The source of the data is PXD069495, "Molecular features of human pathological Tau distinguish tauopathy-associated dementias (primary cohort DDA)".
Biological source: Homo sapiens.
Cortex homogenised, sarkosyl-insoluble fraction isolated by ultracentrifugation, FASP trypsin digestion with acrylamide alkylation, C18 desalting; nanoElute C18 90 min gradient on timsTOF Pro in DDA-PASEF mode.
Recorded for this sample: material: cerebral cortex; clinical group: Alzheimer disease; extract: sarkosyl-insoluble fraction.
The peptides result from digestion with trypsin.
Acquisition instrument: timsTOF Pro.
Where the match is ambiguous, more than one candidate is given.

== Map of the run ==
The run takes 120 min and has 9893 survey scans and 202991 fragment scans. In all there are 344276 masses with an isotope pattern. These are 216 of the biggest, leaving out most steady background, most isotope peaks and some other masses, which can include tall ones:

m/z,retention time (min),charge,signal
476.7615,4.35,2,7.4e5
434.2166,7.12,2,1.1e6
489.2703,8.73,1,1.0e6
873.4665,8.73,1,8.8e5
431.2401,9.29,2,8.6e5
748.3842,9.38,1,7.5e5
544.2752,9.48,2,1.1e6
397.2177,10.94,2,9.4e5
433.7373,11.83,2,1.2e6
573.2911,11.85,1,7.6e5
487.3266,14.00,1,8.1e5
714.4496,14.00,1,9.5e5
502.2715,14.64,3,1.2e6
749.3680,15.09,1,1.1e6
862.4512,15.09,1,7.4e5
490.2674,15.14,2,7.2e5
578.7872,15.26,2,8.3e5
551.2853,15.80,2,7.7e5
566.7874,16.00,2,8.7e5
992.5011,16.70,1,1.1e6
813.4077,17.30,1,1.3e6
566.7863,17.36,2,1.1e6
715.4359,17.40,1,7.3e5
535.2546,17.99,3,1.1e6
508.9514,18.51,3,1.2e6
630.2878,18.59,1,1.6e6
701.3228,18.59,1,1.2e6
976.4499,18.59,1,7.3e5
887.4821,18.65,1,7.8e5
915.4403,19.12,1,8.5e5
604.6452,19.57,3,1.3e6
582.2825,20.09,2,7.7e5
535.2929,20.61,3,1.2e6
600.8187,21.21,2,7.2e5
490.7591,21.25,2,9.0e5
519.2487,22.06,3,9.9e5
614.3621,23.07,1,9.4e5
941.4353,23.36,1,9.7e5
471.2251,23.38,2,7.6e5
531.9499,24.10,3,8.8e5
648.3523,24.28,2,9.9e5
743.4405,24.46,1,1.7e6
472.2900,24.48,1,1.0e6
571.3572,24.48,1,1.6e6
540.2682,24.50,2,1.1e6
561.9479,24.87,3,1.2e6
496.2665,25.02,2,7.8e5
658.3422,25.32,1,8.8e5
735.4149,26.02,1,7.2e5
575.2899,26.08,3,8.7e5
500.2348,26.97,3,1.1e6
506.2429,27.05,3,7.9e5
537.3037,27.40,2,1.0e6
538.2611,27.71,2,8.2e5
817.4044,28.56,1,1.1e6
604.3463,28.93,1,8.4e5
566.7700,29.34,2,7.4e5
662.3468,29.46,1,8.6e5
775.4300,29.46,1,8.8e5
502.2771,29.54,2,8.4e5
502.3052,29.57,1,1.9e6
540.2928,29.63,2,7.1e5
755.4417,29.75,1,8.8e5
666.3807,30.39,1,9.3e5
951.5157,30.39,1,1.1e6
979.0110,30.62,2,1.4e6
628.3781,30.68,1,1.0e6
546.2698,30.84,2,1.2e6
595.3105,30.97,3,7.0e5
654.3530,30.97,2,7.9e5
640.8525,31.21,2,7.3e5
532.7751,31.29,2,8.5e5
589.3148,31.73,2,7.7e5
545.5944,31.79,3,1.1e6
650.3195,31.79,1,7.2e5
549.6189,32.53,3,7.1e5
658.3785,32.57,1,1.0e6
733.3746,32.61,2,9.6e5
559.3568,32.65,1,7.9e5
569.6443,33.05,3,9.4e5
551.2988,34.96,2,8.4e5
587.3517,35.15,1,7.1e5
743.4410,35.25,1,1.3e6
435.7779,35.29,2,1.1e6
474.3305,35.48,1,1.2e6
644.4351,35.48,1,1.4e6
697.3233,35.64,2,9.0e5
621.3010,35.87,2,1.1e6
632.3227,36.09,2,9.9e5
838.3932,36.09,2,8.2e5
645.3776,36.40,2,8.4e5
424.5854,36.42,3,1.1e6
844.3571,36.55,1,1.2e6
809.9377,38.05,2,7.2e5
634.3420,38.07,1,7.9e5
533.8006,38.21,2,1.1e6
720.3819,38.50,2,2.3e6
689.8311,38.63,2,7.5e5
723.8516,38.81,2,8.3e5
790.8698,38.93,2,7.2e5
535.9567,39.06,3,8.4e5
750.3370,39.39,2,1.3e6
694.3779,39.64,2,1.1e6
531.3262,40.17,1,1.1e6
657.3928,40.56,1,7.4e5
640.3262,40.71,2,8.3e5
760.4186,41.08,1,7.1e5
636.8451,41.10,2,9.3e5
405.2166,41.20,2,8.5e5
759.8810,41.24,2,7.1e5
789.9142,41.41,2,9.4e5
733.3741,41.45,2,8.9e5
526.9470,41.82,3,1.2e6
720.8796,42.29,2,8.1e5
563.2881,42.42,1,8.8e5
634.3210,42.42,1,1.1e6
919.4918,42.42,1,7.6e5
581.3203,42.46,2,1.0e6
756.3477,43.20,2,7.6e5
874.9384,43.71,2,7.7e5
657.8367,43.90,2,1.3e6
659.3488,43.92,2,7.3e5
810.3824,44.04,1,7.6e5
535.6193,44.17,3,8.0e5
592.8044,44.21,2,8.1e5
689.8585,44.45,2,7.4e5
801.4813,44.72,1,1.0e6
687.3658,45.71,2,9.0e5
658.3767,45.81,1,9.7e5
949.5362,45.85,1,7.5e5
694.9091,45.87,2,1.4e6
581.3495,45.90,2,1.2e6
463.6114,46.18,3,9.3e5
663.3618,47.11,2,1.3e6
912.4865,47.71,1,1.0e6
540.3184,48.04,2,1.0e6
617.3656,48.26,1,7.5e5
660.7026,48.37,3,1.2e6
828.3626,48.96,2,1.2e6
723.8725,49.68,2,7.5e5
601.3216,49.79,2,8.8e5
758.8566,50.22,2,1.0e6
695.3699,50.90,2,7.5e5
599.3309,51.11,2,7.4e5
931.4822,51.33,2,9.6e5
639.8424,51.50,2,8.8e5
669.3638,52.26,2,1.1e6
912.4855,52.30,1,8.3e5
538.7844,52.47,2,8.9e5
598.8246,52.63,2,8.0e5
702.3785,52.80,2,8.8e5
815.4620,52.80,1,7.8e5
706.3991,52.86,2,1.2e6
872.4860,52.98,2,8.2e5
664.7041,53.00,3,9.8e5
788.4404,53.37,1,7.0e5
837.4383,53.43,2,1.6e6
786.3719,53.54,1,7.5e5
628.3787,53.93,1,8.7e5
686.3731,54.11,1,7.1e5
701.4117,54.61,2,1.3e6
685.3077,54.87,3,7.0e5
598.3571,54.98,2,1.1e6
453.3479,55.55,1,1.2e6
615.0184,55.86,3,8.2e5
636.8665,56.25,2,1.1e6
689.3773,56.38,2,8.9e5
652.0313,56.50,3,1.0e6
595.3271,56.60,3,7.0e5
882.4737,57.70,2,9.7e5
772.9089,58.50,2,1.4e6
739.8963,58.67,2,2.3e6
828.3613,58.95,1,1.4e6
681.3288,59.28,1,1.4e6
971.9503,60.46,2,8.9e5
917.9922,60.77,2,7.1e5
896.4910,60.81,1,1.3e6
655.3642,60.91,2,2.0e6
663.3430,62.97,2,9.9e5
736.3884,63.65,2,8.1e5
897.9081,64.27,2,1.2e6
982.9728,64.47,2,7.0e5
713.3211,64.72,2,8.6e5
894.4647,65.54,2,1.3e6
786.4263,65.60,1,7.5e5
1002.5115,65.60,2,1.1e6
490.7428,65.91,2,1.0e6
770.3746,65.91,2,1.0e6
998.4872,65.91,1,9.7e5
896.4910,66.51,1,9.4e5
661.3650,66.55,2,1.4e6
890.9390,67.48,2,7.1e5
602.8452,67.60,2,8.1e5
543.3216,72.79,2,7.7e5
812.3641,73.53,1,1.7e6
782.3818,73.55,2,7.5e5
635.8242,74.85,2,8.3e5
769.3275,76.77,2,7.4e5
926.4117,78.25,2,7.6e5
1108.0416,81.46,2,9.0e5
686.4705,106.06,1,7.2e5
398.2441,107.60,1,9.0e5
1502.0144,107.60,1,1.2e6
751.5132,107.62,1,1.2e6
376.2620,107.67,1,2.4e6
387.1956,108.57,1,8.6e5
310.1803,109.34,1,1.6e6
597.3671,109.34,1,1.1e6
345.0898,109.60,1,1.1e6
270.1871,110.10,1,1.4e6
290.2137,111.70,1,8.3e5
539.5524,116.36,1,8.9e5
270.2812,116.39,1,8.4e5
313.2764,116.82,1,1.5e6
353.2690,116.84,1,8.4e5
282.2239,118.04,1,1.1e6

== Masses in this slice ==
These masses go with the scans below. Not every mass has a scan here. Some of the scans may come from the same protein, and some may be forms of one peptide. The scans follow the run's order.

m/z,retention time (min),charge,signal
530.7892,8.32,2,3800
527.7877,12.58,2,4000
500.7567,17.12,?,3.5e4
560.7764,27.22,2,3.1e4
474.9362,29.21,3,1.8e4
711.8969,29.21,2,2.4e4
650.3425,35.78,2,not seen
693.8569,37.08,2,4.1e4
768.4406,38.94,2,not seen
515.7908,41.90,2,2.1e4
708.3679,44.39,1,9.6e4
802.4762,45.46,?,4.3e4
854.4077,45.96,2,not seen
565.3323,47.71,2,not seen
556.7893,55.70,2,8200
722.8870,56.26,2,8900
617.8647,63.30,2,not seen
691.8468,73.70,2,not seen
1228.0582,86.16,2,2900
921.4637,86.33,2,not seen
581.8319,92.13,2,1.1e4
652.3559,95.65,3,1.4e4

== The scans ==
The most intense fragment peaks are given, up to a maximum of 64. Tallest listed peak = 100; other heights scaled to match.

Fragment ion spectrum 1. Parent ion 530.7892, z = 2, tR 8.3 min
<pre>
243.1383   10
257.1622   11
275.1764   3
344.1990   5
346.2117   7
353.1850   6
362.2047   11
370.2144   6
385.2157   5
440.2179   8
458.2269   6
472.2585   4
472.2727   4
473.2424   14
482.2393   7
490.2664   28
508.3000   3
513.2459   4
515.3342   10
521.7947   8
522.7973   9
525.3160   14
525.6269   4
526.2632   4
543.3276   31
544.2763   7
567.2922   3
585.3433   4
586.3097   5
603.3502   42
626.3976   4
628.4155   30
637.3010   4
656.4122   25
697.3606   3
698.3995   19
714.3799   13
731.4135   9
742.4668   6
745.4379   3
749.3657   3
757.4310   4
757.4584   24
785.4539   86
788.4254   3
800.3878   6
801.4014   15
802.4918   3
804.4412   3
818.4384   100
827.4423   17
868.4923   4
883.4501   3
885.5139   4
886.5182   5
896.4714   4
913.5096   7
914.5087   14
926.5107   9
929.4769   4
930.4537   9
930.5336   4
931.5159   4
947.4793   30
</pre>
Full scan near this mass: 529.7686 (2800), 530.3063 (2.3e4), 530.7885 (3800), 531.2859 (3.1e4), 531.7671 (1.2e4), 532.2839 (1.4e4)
Fragment annotation:
275.1764: y2 +QK
362.2047: y3 +S
490.2664: y4 +Q
603.3502: y5 +L
731.4135: y6 +Q
818.4384: y7 +S
947.4793: y8 +E
243.1383: b2 +LE
458.2269: b4 +SQ
257.1622: y2-H2O
344.1990: y3-H2O
472.2585: y4-H2O
473.2424: y4-NH3
585.3433: y5-H2O
586.3097: y5-NH3
714.3799: y6-NH3
801.4014: y7-NH3
929.4769: y8-H2O
930.4537: y8-NH3
440.2179: b4-H2O
What it could be:
1. LESQLQSQK, 99%

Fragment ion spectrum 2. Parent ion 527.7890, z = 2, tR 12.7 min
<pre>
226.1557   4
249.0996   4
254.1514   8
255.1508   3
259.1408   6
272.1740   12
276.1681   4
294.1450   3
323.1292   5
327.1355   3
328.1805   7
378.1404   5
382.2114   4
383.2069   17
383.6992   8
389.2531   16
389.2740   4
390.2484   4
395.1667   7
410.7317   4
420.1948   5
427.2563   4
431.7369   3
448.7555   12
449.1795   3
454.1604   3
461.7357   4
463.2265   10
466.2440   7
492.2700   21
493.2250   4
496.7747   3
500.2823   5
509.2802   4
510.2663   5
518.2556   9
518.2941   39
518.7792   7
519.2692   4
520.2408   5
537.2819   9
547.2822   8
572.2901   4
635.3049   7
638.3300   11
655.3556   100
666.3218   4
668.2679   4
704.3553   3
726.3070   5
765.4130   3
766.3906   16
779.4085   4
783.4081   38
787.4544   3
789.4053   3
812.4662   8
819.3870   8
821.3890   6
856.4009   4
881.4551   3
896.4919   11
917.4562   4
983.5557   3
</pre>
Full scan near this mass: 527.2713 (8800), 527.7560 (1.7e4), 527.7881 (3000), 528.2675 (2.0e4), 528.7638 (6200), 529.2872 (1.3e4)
Fragment annotation:
276.1681: y2 +TR
389.2531: y3 +I
518.2941: y4 +E
655.3556: y5 +H
328.1805: y5^2
783.4081: y6 +Q
896.4919: y7 +L
448.7555: y7^2
492.2700: y8^2 +S
537.2819: b5
666.3218: b6 +E
779.4085: b7 +I
259.1408: y2-NH3
500.2823: y4-H2O
638.3300: y5-NH3
765.4130: y6-H2O
766.3906: y6-NH3
383.2069: y6-H2O^2
383.6992: y6-NH3^2
254.1514: b3-H2O
382.2114: b4-H2O
518.7792: parent-H2O^2
519.2692: parent-NH3^2
395.1667: internal-QHE
466.2440: internal-SLQH
What it could be:
1. ASLQHEITR, 99%

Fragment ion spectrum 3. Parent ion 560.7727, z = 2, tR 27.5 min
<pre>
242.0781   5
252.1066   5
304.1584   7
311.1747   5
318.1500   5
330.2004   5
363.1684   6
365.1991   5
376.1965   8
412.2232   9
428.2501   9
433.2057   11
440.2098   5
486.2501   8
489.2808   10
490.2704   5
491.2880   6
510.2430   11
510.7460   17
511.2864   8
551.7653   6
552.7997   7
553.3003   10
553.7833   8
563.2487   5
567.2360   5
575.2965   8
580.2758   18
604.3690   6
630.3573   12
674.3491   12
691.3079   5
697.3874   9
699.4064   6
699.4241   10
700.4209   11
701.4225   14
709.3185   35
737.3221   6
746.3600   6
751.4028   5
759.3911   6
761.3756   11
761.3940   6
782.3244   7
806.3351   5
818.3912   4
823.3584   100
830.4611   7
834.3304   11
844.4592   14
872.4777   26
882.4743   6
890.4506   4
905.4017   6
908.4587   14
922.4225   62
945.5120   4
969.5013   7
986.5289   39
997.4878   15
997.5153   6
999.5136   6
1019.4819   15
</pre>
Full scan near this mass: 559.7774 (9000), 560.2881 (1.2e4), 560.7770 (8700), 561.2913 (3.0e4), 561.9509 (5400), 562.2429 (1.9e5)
Fragment annotation:
304.1584: y2 +ER
433.2057: y3 +E
580.2758: y4 +F
709.3185: y5 +E
823.3584: y6 +N
922.4225: y7 +V
1019.4819: y8 +P
510.2430: y8^2
412.2232: b4
563.2487: y4-NH3
691.3079: y5-H2O
806.3351: y6-NH3
905.4017: y7-NH3
551.7653: parent-H2O^2
311.1747: internal-PVN
What it could be:
1. TPVNEFEER, 99%

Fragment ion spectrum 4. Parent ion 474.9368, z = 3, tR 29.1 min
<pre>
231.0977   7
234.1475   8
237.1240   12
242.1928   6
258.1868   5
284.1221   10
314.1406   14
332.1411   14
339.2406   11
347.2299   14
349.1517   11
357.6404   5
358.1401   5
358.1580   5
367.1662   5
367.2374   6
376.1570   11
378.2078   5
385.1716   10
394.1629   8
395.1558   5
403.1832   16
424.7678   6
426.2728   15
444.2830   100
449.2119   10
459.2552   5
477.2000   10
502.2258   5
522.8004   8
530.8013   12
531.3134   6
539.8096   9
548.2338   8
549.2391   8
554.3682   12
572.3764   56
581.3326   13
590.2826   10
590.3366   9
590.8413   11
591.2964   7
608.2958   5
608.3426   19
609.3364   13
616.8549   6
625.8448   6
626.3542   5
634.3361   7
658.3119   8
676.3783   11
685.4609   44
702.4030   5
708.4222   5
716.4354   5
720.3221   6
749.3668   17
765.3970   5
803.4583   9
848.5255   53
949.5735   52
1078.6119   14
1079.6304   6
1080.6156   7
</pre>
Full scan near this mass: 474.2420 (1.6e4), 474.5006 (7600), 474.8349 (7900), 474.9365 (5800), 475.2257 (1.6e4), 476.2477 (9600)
Fragment annotation:
234.1475: y2 +SK
347.2299: y3 +I
444.2830: y4 +P
572.3764: y5 +K
685.4609: y6 +I
848.5255: y7 +Y
424.7678: y7^2
949.5735: y8 +T
1078.6119: y9 +E
539.8096: y9^2
590.3366: y10^2 +T
676.3783: y12^2 +TA
426.2728: y4-H2O
554.3682: y5-H2O
530.8013: y9-H2O^2
581.3326: y10-H2O^2
616.8549: y11-H2O^2
720.3221: b7-H2O
231.0977: internal-TE
339.2406: internal-IKP
394.1629: internal-ETY
403.1832: internal-TATE
590.8413: y10^2 iso1
What it could be:
1. ATATETYIKPISK, 99%

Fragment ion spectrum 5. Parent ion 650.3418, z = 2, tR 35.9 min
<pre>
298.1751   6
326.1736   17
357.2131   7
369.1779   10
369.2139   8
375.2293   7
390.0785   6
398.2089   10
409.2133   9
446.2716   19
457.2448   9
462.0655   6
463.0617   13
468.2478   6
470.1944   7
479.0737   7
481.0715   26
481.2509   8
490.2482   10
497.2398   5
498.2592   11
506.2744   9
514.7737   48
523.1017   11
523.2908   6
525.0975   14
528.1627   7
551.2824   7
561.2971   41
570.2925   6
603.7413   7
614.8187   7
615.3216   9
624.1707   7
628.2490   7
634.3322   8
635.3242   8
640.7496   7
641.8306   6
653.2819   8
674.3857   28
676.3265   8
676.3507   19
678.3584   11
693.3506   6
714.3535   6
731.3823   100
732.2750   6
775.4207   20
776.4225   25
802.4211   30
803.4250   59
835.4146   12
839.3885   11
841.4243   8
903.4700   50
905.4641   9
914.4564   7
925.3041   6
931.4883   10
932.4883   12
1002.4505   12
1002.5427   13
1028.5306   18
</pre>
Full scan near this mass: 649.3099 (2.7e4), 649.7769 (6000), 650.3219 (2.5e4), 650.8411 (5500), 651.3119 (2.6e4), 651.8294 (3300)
Fragment annotation:
409.2133: y3 +AYR
506.2744: y4 +P
634.3322: y6 +GA
731.3823: y7 +P
802.4211: y8 +A
903.4700: y9 +T
1002.5427: y10 +V
614.8187: y12^2 +PE
498.2592: b5
714.3535: y7-NH3
551.2824: b6-H2O
641.8306: parent-NH3^2
326.1736: internal-PEV
369.2139: internal-VTAP
615.3216: y12^2 iso1
What it could be:
1. APEVTAPGAPAYR, 99%

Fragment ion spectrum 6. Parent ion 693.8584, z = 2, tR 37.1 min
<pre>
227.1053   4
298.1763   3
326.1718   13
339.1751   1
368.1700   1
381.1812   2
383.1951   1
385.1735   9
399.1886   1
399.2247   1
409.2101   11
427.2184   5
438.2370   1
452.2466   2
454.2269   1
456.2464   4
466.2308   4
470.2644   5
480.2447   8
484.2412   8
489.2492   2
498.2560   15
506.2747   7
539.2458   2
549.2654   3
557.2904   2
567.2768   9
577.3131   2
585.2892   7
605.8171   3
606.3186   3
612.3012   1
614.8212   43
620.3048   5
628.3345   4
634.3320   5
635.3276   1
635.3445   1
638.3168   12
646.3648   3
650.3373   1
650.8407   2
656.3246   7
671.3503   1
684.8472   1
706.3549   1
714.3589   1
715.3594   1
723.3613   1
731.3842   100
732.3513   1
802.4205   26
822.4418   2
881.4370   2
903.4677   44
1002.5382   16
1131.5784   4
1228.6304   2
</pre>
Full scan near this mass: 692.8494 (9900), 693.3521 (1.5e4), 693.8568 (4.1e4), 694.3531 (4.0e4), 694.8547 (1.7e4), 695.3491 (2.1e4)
Against scan 5, this peptide measures about 87.03 Da heavier. Shared peaks include that scan's y4, y6, y7, y8, y9, y10 and y12^2. Moved by the same mass: scan 5's b5 to 585.2892 (b6 here).
Fragment annotation:
506.2747: y4
577.3131: y5 +A
634.3320: y6 +G
731.3842: y7 +P
802.4205: y8 +A
903.4677: y9 +T
1002.5382: y10 +V
1131.5784: y11 +E
1228.6304: y12 +P
614.8212: y12^2
650.3373: y13^2 +A
385.1735: b4
484.2412: b5 +V
585.2892: b6 +T
656.3246: b7 +A
881.4370: b10 +PGA
489.2492: y4-NH3
714.3589: y7-NH3
557.2904: y11-H2O^2
605.8171: y12-H2O^2
466.2308: b5-H2O
567.2768: b6-H2O
638.3168: b7-H2O
456.2464: a5
628.3345: a7
684.8472: parent-H2O^2
227.1053: internal-PE
326.1718: internal-PEV
427.2184: internal-PEVT
498.2560: internal-PEVTA
606.3186: y12-H2O^2 iso1
650.8407: y13^2 iso1
What it could be:
1. SAPEVTAPGAPAYR, 99%

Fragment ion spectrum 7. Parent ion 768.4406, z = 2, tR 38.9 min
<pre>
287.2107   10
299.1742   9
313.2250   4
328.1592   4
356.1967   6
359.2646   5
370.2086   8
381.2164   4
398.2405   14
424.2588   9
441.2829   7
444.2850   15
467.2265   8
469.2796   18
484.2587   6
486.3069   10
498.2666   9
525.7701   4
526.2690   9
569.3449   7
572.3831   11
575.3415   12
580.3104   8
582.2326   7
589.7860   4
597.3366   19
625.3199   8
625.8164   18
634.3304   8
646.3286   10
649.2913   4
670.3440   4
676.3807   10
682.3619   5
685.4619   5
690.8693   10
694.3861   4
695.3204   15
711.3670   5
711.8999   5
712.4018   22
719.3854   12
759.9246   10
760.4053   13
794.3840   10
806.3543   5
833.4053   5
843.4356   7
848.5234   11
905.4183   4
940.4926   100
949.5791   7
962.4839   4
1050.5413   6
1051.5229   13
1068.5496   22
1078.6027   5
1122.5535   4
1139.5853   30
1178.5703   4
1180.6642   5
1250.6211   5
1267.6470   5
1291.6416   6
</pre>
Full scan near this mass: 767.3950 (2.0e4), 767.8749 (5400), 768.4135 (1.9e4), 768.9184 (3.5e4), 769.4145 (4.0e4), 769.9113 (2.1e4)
Compared with scan 4, the neutral mass is about 113.08 Da heavier. Shared peaks include scan 4's y4, y5, y6, y7, y8, y9 and y12^2.
Fragment annotation:
444.2850: y4
572.3831: y5 +K
685.4619: y6 +I
848.5234: y7 +Y
949.5791: y8 +T
1078.6027: y9 +E
676.3807: y12^2 +TAT
711.8999: y13^2 +A
670.3440: b7-H2O
833.4053: b8-H2O
759.9246: parent-NH3^2
What it could be:
1. LATATETYIKPISK, 90%
Apparently also in the isolation window: VGLQAQPMHSELVK, charge 2, m/z 768.91; its peaks: y3 359.2646, b4 398.2405, b5 469.2796, y5 575.3415, b6 597.3366, y6 712.4018, y8 940.4926, y9 1068.5496, b11 1178.5703, y11 1267.6470

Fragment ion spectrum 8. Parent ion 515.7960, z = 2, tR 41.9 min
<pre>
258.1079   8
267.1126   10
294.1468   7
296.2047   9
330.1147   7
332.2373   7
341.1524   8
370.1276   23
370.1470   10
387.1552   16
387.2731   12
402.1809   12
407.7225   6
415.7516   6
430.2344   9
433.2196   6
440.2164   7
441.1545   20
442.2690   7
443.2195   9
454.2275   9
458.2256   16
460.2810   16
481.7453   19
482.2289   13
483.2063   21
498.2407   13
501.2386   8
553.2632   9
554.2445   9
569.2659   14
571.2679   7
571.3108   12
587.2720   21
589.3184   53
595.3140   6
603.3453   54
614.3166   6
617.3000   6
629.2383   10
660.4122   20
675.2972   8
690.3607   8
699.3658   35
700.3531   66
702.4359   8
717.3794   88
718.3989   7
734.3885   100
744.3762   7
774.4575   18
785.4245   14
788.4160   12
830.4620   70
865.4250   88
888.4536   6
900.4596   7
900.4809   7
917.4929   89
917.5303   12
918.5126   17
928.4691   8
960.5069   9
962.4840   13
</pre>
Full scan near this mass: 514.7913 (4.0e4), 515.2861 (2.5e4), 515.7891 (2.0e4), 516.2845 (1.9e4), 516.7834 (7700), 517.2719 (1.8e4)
Fragment annotation:
460.2810: y4
589.3184: y5 +E
717.3794: y6 +Q
830.4620: y7 +L
917.4929: y8 +S
442.2690: b4
571.3108: b5 +E
700.3531: b6 +E
699.3658: y6-H2O
900.4596: y8-NH3
387.1552: internal-QEE
458.2256: internal-SLQE
What it could be:
1. LSLQEEIAK, 99%

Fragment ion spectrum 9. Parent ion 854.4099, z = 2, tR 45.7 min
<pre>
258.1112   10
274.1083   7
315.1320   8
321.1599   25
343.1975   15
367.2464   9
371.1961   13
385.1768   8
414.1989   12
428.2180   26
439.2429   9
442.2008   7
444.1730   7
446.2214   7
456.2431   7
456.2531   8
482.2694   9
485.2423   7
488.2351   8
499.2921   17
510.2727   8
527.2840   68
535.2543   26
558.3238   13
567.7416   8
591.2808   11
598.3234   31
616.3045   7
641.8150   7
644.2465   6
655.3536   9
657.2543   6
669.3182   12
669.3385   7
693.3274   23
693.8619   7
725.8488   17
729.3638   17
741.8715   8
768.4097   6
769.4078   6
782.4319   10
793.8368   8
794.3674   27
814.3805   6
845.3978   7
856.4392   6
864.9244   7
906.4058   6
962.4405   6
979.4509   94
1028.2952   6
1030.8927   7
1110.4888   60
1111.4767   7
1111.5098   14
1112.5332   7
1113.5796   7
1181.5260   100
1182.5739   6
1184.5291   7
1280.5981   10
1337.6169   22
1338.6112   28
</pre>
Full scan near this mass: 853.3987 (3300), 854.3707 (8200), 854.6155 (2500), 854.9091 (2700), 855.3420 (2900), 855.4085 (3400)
Fragment annotation:
321.1599: y2 +C[Propionamide]K
535.2543: y4 +DV
693.3274: y6 +GT
794.3674: y7 +T
979.4509: y9 +GQ
1110.4888: y10 +M
1181.5260: y11 +A
1280.5981: y12 +V
1337.6169: y13 +G
669.3182: y13^2
725.8488: y14^2 +I
258.1112: b3 +AAD
371.1961: b4 +I
428.2180: b5 +G
527.2840: b6 +V
598.3234: b7 +A
729.3638: b8 +M
962.4405: y9-NH3
343.1975: a4
499.2921: a6
845.3978: parent-H2O^2
1338.6112: y13 iso1
What it could be:
1. AADIGVAMGQTGTDVC[Propionamide]K, 99%

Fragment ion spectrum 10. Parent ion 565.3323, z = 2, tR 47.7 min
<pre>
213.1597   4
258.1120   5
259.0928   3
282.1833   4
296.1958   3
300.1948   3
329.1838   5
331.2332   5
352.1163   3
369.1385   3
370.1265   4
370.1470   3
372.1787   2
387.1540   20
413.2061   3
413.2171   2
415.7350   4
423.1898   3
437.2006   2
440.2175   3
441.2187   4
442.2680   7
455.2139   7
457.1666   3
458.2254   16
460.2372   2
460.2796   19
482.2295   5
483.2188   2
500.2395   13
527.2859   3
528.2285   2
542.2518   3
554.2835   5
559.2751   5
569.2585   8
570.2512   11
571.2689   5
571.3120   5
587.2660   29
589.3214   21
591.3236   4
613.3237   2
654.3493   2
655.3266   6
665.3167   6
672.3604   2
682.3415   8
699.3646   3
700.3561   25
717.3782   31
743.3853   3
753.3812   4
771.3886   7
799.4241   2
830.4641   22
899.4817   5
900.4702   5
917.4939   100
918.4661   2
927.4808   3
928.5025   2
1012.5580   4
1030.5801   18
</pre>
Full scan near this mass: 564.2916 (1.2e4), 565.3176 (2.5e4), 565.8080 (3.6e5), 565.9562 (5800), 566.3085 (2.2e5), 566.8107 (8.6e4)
Against scan 8, this peptide measures about 99.07 Da heavier. The peaks in common include scan 8's y4, y5, y6, y7 and y8. Shifted by that mass: that scan's b6 to 799.4241 (b7 here).
Fragment annotation:
331.2332: y3 +IAK
460.2796: y4 +E
589.3214: y5 +E
717.3782: y6 +Q
830.4641: y7 +L
415.7350: y7^2
917.4939: y8 +S
1030.5801: y9 +L
213.1597: b2 +VL
300.1948: b3 +S
799.4241: b7
442.2680: y4-H2O
571.3120: y5-H2O
699.3646: y6-H2O
700.3561: y6-NH3
899.4817: y8-H2O
900.4702: y8-NH3
1012.5580: y9-H2O
282.1833: b3-H2O
259.0928: internal-EE
329.1838: internal-SLQ
369.1385: internal-QEE-H2O
372.1787: internal-EEI
387.1540: internal-QEE
458.2254: internal-SLQE
500.2395: internal-LQEE
What it could be:
1. VLSLQEEIAK, 99%

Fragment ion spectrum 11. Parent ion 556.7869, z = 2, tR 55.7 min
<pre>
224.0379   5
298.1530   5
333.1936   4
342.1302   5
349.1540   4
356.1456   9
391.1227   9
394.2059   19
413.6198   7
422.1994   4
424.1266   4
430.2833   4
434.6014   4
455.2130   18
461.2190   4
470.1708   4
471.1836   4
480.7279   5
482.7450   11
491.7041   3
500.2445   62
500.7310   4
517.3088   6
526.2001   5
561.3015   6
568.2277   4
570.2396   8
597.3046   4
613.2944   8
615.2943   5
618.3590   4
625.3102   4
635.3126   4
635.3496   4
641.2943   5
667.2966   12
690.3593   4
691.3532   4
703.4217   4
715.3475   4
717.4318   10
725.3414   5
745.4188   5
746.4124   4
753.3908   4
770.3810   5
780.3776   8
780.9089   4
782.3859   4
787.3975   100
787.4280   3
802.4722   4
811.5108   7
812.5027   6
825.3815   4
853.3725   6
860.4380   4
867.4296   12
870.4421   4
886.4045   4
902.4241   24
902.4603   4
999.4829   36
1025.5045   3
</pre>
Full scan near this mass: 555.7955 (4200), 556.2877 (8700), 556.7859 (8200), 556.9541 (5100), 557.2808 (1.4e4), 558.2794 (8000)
Fragment annotation:
333.1936: y2 +WK
561.3015: y4 +EV
690.3593: y5 +E
787.3975: y6 +P
394.2059: y6^2
902.4241: y7 +D
999.4829: y8 +P
500.2445: y8^2
780.3776: b7
770.3810: y6-NH3
342.1302: internal-DPE
356.1456: internal-PEE
455.2130: internal-PEEV
568.2277: internal-PDPEE
641.2943: internal-PEEVW
667.2966: internal-PDPEEV
What it could be:
1. IPDPEEVWK, 99%

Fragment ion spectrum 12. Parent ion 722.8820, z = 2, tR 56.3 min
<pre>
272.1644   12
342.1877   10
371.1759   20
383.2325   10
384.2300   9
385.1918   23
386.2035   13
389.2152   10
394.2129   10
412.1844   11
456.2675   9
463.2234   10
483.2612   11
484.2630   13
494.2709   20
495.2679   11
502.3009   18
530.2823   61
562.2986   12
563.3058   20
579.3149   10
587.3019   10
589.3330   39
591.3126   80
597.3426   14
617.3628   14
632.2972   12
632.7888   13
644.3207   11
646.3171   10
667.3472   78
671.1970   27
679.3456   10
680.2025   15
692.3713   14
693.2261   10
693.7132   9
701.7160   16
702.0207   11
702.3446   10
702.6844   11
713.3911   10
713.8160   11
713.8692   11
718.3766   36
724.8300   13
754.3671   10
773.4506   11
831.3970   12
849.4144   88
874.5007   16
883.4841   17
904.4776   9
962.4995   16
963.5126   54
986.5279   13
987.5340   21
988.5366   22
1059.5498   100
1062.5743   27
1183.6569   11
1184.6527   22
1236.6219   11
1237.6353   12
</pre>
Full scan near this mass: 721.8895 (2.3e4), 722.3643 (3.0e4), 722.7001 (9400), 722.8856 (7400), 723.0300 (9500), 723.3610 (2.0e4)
Fragment annotation:
389.2152: y4
502.3009: y5 +I
589.3330: y6 +S
718.3766: y7 +E
849.4144: y8 +M
962.4995: y9 +I
1059.5498: y10 +P
530.2823: y10^2
587.3019: y11^2 +N
272.1644: b3 +LAS
386.2035: b4 +N
483.2612: b5 +P
831.3970: y8-H2O
579.3149: b6-NH3
713.8692: parent-H2O^2
342.1877: internal-PIM
What it could be:
1. LASNPIMESIGNAK, 99%

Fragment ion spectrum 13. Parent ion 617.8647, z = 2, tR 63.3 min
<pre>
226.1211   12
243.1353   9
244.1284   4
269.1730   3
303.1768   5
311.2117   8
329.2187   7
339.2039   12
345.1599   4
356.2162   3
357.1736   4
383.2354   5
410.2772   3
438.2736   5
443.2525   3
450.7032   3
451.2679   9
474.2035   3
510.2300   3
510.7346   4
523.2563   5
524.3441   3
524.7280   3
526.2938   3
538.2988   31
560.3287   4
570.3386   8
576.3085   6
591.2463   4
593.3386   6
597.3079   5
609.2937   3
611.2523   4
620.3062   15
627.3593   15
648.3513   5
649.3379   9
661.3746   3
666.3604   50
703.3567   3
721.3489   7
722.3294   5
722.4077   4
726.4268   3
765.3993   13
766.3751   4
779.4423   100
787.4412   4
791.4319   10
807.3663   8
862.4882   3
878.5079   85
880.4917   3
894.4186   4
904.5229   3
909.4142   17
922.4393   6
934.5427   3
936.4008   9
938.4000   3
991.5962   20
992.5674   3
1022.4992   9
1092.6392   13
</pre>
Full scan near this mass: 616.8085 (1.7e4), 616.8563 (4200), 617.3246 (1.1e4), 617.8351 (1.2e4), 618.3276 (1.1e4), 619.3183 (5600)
Fragment annotation:
451.2679: y3 +YLR
538.2988: y4 +S
666.3604: y5 +Q
779.4423: y6 +L
878.5079: y7 +V
991.5962: y8 +I
1092.6392: y9 +T
244.1284: b3 +AAT
648.3513: y5-H2O
649.3379: y5-NH3
226.1211: b3-H2O
339.2039: b4-H2O
438.2736: b5-H2O
What it could be:
1. AATIVLQSYLR, 99%

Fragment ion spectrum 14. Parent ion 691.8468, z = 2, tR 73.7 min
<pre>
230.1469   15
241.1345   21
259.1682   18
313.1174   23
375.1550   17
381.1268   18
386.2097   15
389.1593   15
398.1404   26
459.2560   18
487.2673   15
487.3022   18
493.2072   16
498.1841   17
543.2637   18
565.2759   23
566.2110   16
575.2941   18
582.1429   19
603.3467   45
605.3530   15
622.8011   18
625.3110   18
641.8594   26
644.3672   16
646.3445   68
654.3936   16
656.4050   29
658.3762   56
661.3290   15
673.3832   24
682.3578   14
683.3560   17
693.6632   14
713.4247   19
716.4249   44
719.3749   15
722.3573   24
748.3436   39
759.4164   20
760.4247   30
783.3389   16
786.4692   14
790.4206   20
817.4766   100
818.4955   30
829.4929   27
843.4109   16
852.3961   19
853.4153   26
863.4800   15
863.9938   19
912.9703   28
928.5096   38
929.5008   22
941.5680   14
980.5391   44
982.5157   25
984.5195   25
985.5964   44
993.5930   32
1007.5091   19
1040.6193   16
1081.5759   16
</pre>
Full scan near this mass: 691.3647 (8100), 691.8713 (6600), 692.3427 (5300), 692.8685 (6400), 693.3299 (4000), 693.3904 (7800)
Fragment annotation:
603.3467: y5
716.4249: y6 +L
817.4766: y7 +T
980.5391: y8 +Y
1081.5759: y9 +T
566.2110: b5
What it could be:
1. DEGTYTLDSILR, 90%

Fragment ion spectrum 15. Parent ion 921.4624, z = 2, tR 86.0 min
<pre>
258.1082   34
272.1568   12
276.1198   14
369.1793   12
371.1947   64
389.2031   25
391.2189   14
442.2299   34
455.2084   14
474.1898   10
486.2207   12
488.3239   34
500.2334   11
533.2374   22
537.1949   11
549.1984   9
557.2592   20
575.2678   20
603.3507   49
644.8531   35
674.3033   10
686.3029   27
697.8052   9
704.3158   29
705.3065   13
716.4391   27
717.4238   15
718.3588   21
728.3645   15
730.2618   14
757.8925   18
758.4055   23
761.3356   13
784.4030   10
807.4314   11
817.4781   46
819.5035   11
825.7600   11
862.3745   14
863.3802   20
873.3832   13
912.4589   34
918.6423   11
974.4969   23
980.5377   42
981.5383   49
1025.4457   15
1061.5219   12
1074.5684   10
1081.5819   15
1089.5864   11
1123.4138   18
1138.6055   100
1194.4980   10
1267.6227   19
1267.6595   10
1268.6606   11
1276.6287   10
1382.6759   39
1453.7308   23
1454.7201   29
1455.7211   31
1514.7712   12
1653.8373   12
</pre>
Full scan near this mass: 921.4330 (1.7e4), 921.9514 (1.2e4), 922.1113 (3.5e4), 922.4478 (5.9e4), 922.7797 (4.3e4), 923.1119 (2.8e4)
Compared with scan 14, the neutral mass is about 459.23 Da heavier. Recurring here: scan 14's y5, y6, y7, y8 and y9. Shifted by that mass: scan 14's b5 to 1025.4457 (b10 here).
Fragment annotation:
488.3239: y4
603.3507: y5 +D
716.4391: y6 +L
817.4781: y7 +T
980.5377: y8 +Y
1081.5819: y9 +T
1138.6055: y10 +G
1267.6595: y11 +E
1382.6759: y12 +D
1453.7308: y13 +A
1653.8373: y15 +SI
276.1198: b3 +TSS
389.2031: b4 +I
575.2678: b6 +AD
704.3158: b7 +E
761.3356: b8 +G
862.3745: b9 +T
1025.4457: b10 +Y
718.3588: y13-H2O^2
258.1082: b3-H2O
371.1947: b4-H2O
442.2299: b5-H2O
557.2592: b6-H2O
686.3029: b7-H2O
912.4589: parent-H2O^2
981.5383: y8 iso1
1268.6606: y11 iso1
What it could be:
1. TSSIADEGTYTLDSILR, 99%

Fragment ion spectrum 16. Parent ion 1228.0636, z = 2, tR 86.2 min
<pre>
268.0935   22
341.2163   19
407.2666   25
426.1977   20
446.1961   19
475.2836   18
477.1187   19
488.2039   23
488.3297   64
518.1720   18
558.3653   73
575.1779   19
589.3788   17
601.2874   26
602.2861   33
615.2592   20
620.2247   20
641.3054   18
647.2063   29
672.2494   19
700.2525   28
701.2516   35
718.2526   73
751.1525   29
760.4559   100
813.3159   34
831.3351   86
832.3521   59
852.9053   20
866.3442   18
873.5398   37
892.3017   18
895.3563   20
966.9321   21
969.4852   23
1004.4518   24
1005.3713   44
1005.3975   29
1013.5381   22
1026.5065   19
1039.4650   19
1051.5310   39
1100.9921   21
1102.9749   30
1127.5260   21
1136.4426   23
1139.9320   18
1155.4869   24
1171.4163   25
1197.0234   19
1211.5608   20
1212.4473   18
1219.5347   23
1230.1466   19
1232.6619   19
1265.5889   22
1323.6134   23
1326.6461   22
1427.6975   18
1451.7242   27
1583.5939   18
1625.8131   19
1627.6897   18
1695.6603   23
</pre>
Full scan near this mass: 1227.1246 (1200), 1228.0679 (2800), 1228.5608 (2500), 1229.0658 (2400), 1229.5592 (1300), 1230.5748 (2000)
Fragment annotation:
558.3653: y5
760.4559: y7 +TT
873.5398: y8 +L
1232.6619: y11 +C[Propionamide]NA
969.4852: y17^2
518.1720: b5
647.2063: b6 +E
718.2526: b7 +A
831.3351: b8 +I
1005.3713: b9 +C[Propionamide]
1695.6603: b15
813.3159: b8-H2O
1219.5347: parent-NH3^2
341.2163: internal-QIV
What it could be:
1. TDDDAEAIC[Propionamide]SMC[Propionamide]NALTTAQIVK, 90%

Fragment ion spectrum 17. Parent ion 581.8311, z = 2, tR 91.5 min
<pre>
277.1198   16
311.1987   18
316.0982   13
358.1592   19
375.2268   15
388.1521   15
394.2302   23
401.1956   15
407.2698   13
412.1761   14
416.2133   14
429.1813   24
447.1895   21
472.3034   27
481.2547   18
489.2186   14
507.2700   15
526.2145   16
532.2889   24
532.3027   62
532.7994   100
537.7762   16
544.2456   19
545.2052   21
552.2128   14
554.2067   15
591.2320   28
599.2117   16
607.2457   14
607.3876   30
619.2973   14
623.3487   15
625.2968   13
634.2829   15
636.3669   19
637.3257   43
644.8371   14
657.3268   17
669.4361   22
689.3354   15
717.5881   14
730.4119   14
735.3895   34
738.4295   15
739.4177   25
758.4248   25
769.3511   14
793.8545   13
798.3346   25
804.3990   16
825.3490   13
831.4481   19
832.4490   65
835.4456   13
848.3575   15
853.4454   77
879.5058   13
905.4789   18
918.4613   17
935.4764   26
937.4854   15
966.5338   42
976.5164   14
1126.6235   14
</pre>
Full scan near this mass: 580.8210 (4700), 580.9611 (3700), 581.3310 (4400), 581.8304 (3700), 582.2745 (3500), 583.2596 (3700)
Fragment annotation:
407.2698: y3 +FLK
607.3876: y5 +SL
738.4295: y6 +M
966.5338: y8 +LD
532.3027: y9^2 +P
835.4456: y7-H2O
What it could be:
1. VPLDMSLFLK, 99%

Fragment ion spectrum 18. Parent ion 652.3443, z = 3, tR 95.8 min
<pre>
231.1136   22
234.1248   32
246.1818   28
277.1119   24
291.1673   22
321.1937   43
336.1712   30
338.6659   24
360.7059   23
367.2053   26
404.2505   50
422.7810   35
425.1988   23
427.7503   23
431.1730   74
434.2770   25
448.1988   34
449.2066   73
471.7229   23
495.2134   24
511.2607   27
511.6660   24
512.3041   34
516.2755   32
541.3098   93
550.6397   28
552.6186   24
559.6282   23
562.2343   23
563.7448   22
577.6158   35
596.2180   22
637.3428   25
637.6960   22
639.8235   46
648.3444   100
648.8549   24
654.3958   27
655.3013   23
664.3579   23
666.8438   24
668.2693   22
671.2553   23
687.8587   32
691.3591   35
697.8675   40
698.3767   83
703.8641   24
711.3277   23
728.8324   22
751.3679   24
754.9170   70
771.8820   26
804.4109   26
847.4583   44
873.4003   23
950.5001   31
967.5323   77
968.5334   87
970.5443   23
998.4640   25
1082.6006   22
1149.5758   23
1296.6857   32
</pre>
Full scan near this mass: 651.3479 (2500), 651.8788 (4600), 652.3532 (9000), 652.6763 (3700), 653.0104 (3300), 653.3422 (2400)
Fragment annotation:
246.1818: y2 +VK
404.2505: y4 +SA
541.3098: y5 +H
654.3958: y6 +L
967.5323: y9 +NQA
648.3444: y12^2 +DNV
697.8675: y13^2 +V
847.4583: y15^2 +WI
448.1988: b3 +FNW
950.5001: y9-NH3
639.8235: y12-NH3^2
431.1730: b3-NH3
234.1248: a2
968.5334: y9 iso1
What it could be:
1. FNWIVDNVNQALHSAVK, 99%

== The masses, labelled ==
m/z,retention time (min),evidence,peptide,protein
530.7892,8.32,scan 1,LESQLQSQK,MYO5A
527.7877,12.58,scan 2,ASLQHEITR,MYO5A
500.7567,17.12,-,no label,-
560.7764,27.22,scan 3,TPVNEFEER,MYO5A
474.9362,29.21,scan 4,ATATETYIKPISK,MYO5A
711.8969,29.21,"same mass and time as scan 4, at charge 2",ATATETYIKPISK,MYO5A
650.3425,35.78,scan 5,APEVTAPGAPAYR,MYO5A
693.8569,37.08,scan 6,SAPEVTAPGAPAYR,MYO5A
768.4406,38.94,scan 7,LATATETYIKPISK,MYO5A
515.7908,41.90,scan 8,LSLQEEIAK,MYO5A
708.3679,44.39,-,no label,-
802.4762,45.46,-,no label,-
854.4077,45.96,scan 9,AADIGVAMGQTGTDVC[Propionamide]K,ATP2C1
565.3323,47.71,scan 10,VLSLQEEIAK,MYO5A
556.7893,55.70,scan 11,IPDPEEVWK,MYO5A (or a close relative)
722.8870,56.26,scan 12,LASNPIMESIGNAK,MYO5A
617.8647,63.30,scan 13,AATIVLQSYLR,MYO5A
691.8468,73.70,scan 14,DEGTYTLDSILR,MYO5A
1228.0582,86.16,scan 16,TDDDAEAIC[Propionamide]SMC[Propionamide]NALTTAQIVK,MYO5A
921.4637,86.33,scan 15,TSSIADEGTYTLDSILR,MYO5A
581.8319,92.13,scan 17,VPLDMSLFLK,MYO5A
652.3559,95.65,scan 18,FNWIVDNVNQALHSAVK,MYO5A

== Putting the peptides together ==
- Scans 1, 2, 3, 4, 5, 6, 7, 8, 10, 11, 12, 13, 14, 15, 16, 17 and 18: 17 peptides of Unconventional myosin-Va (MYO5A, Q9Y4I1). These scans cover residues 15-23, 197-210, 380-393, 412-428, 839-849, 985-994, 1148-1157, 1233-1246, 1349-1357, 1399-1407, 1650-1666, 1760-1781 and 1787-1795 of its 1855 residues. 1 of the peptides could also come from a close relative.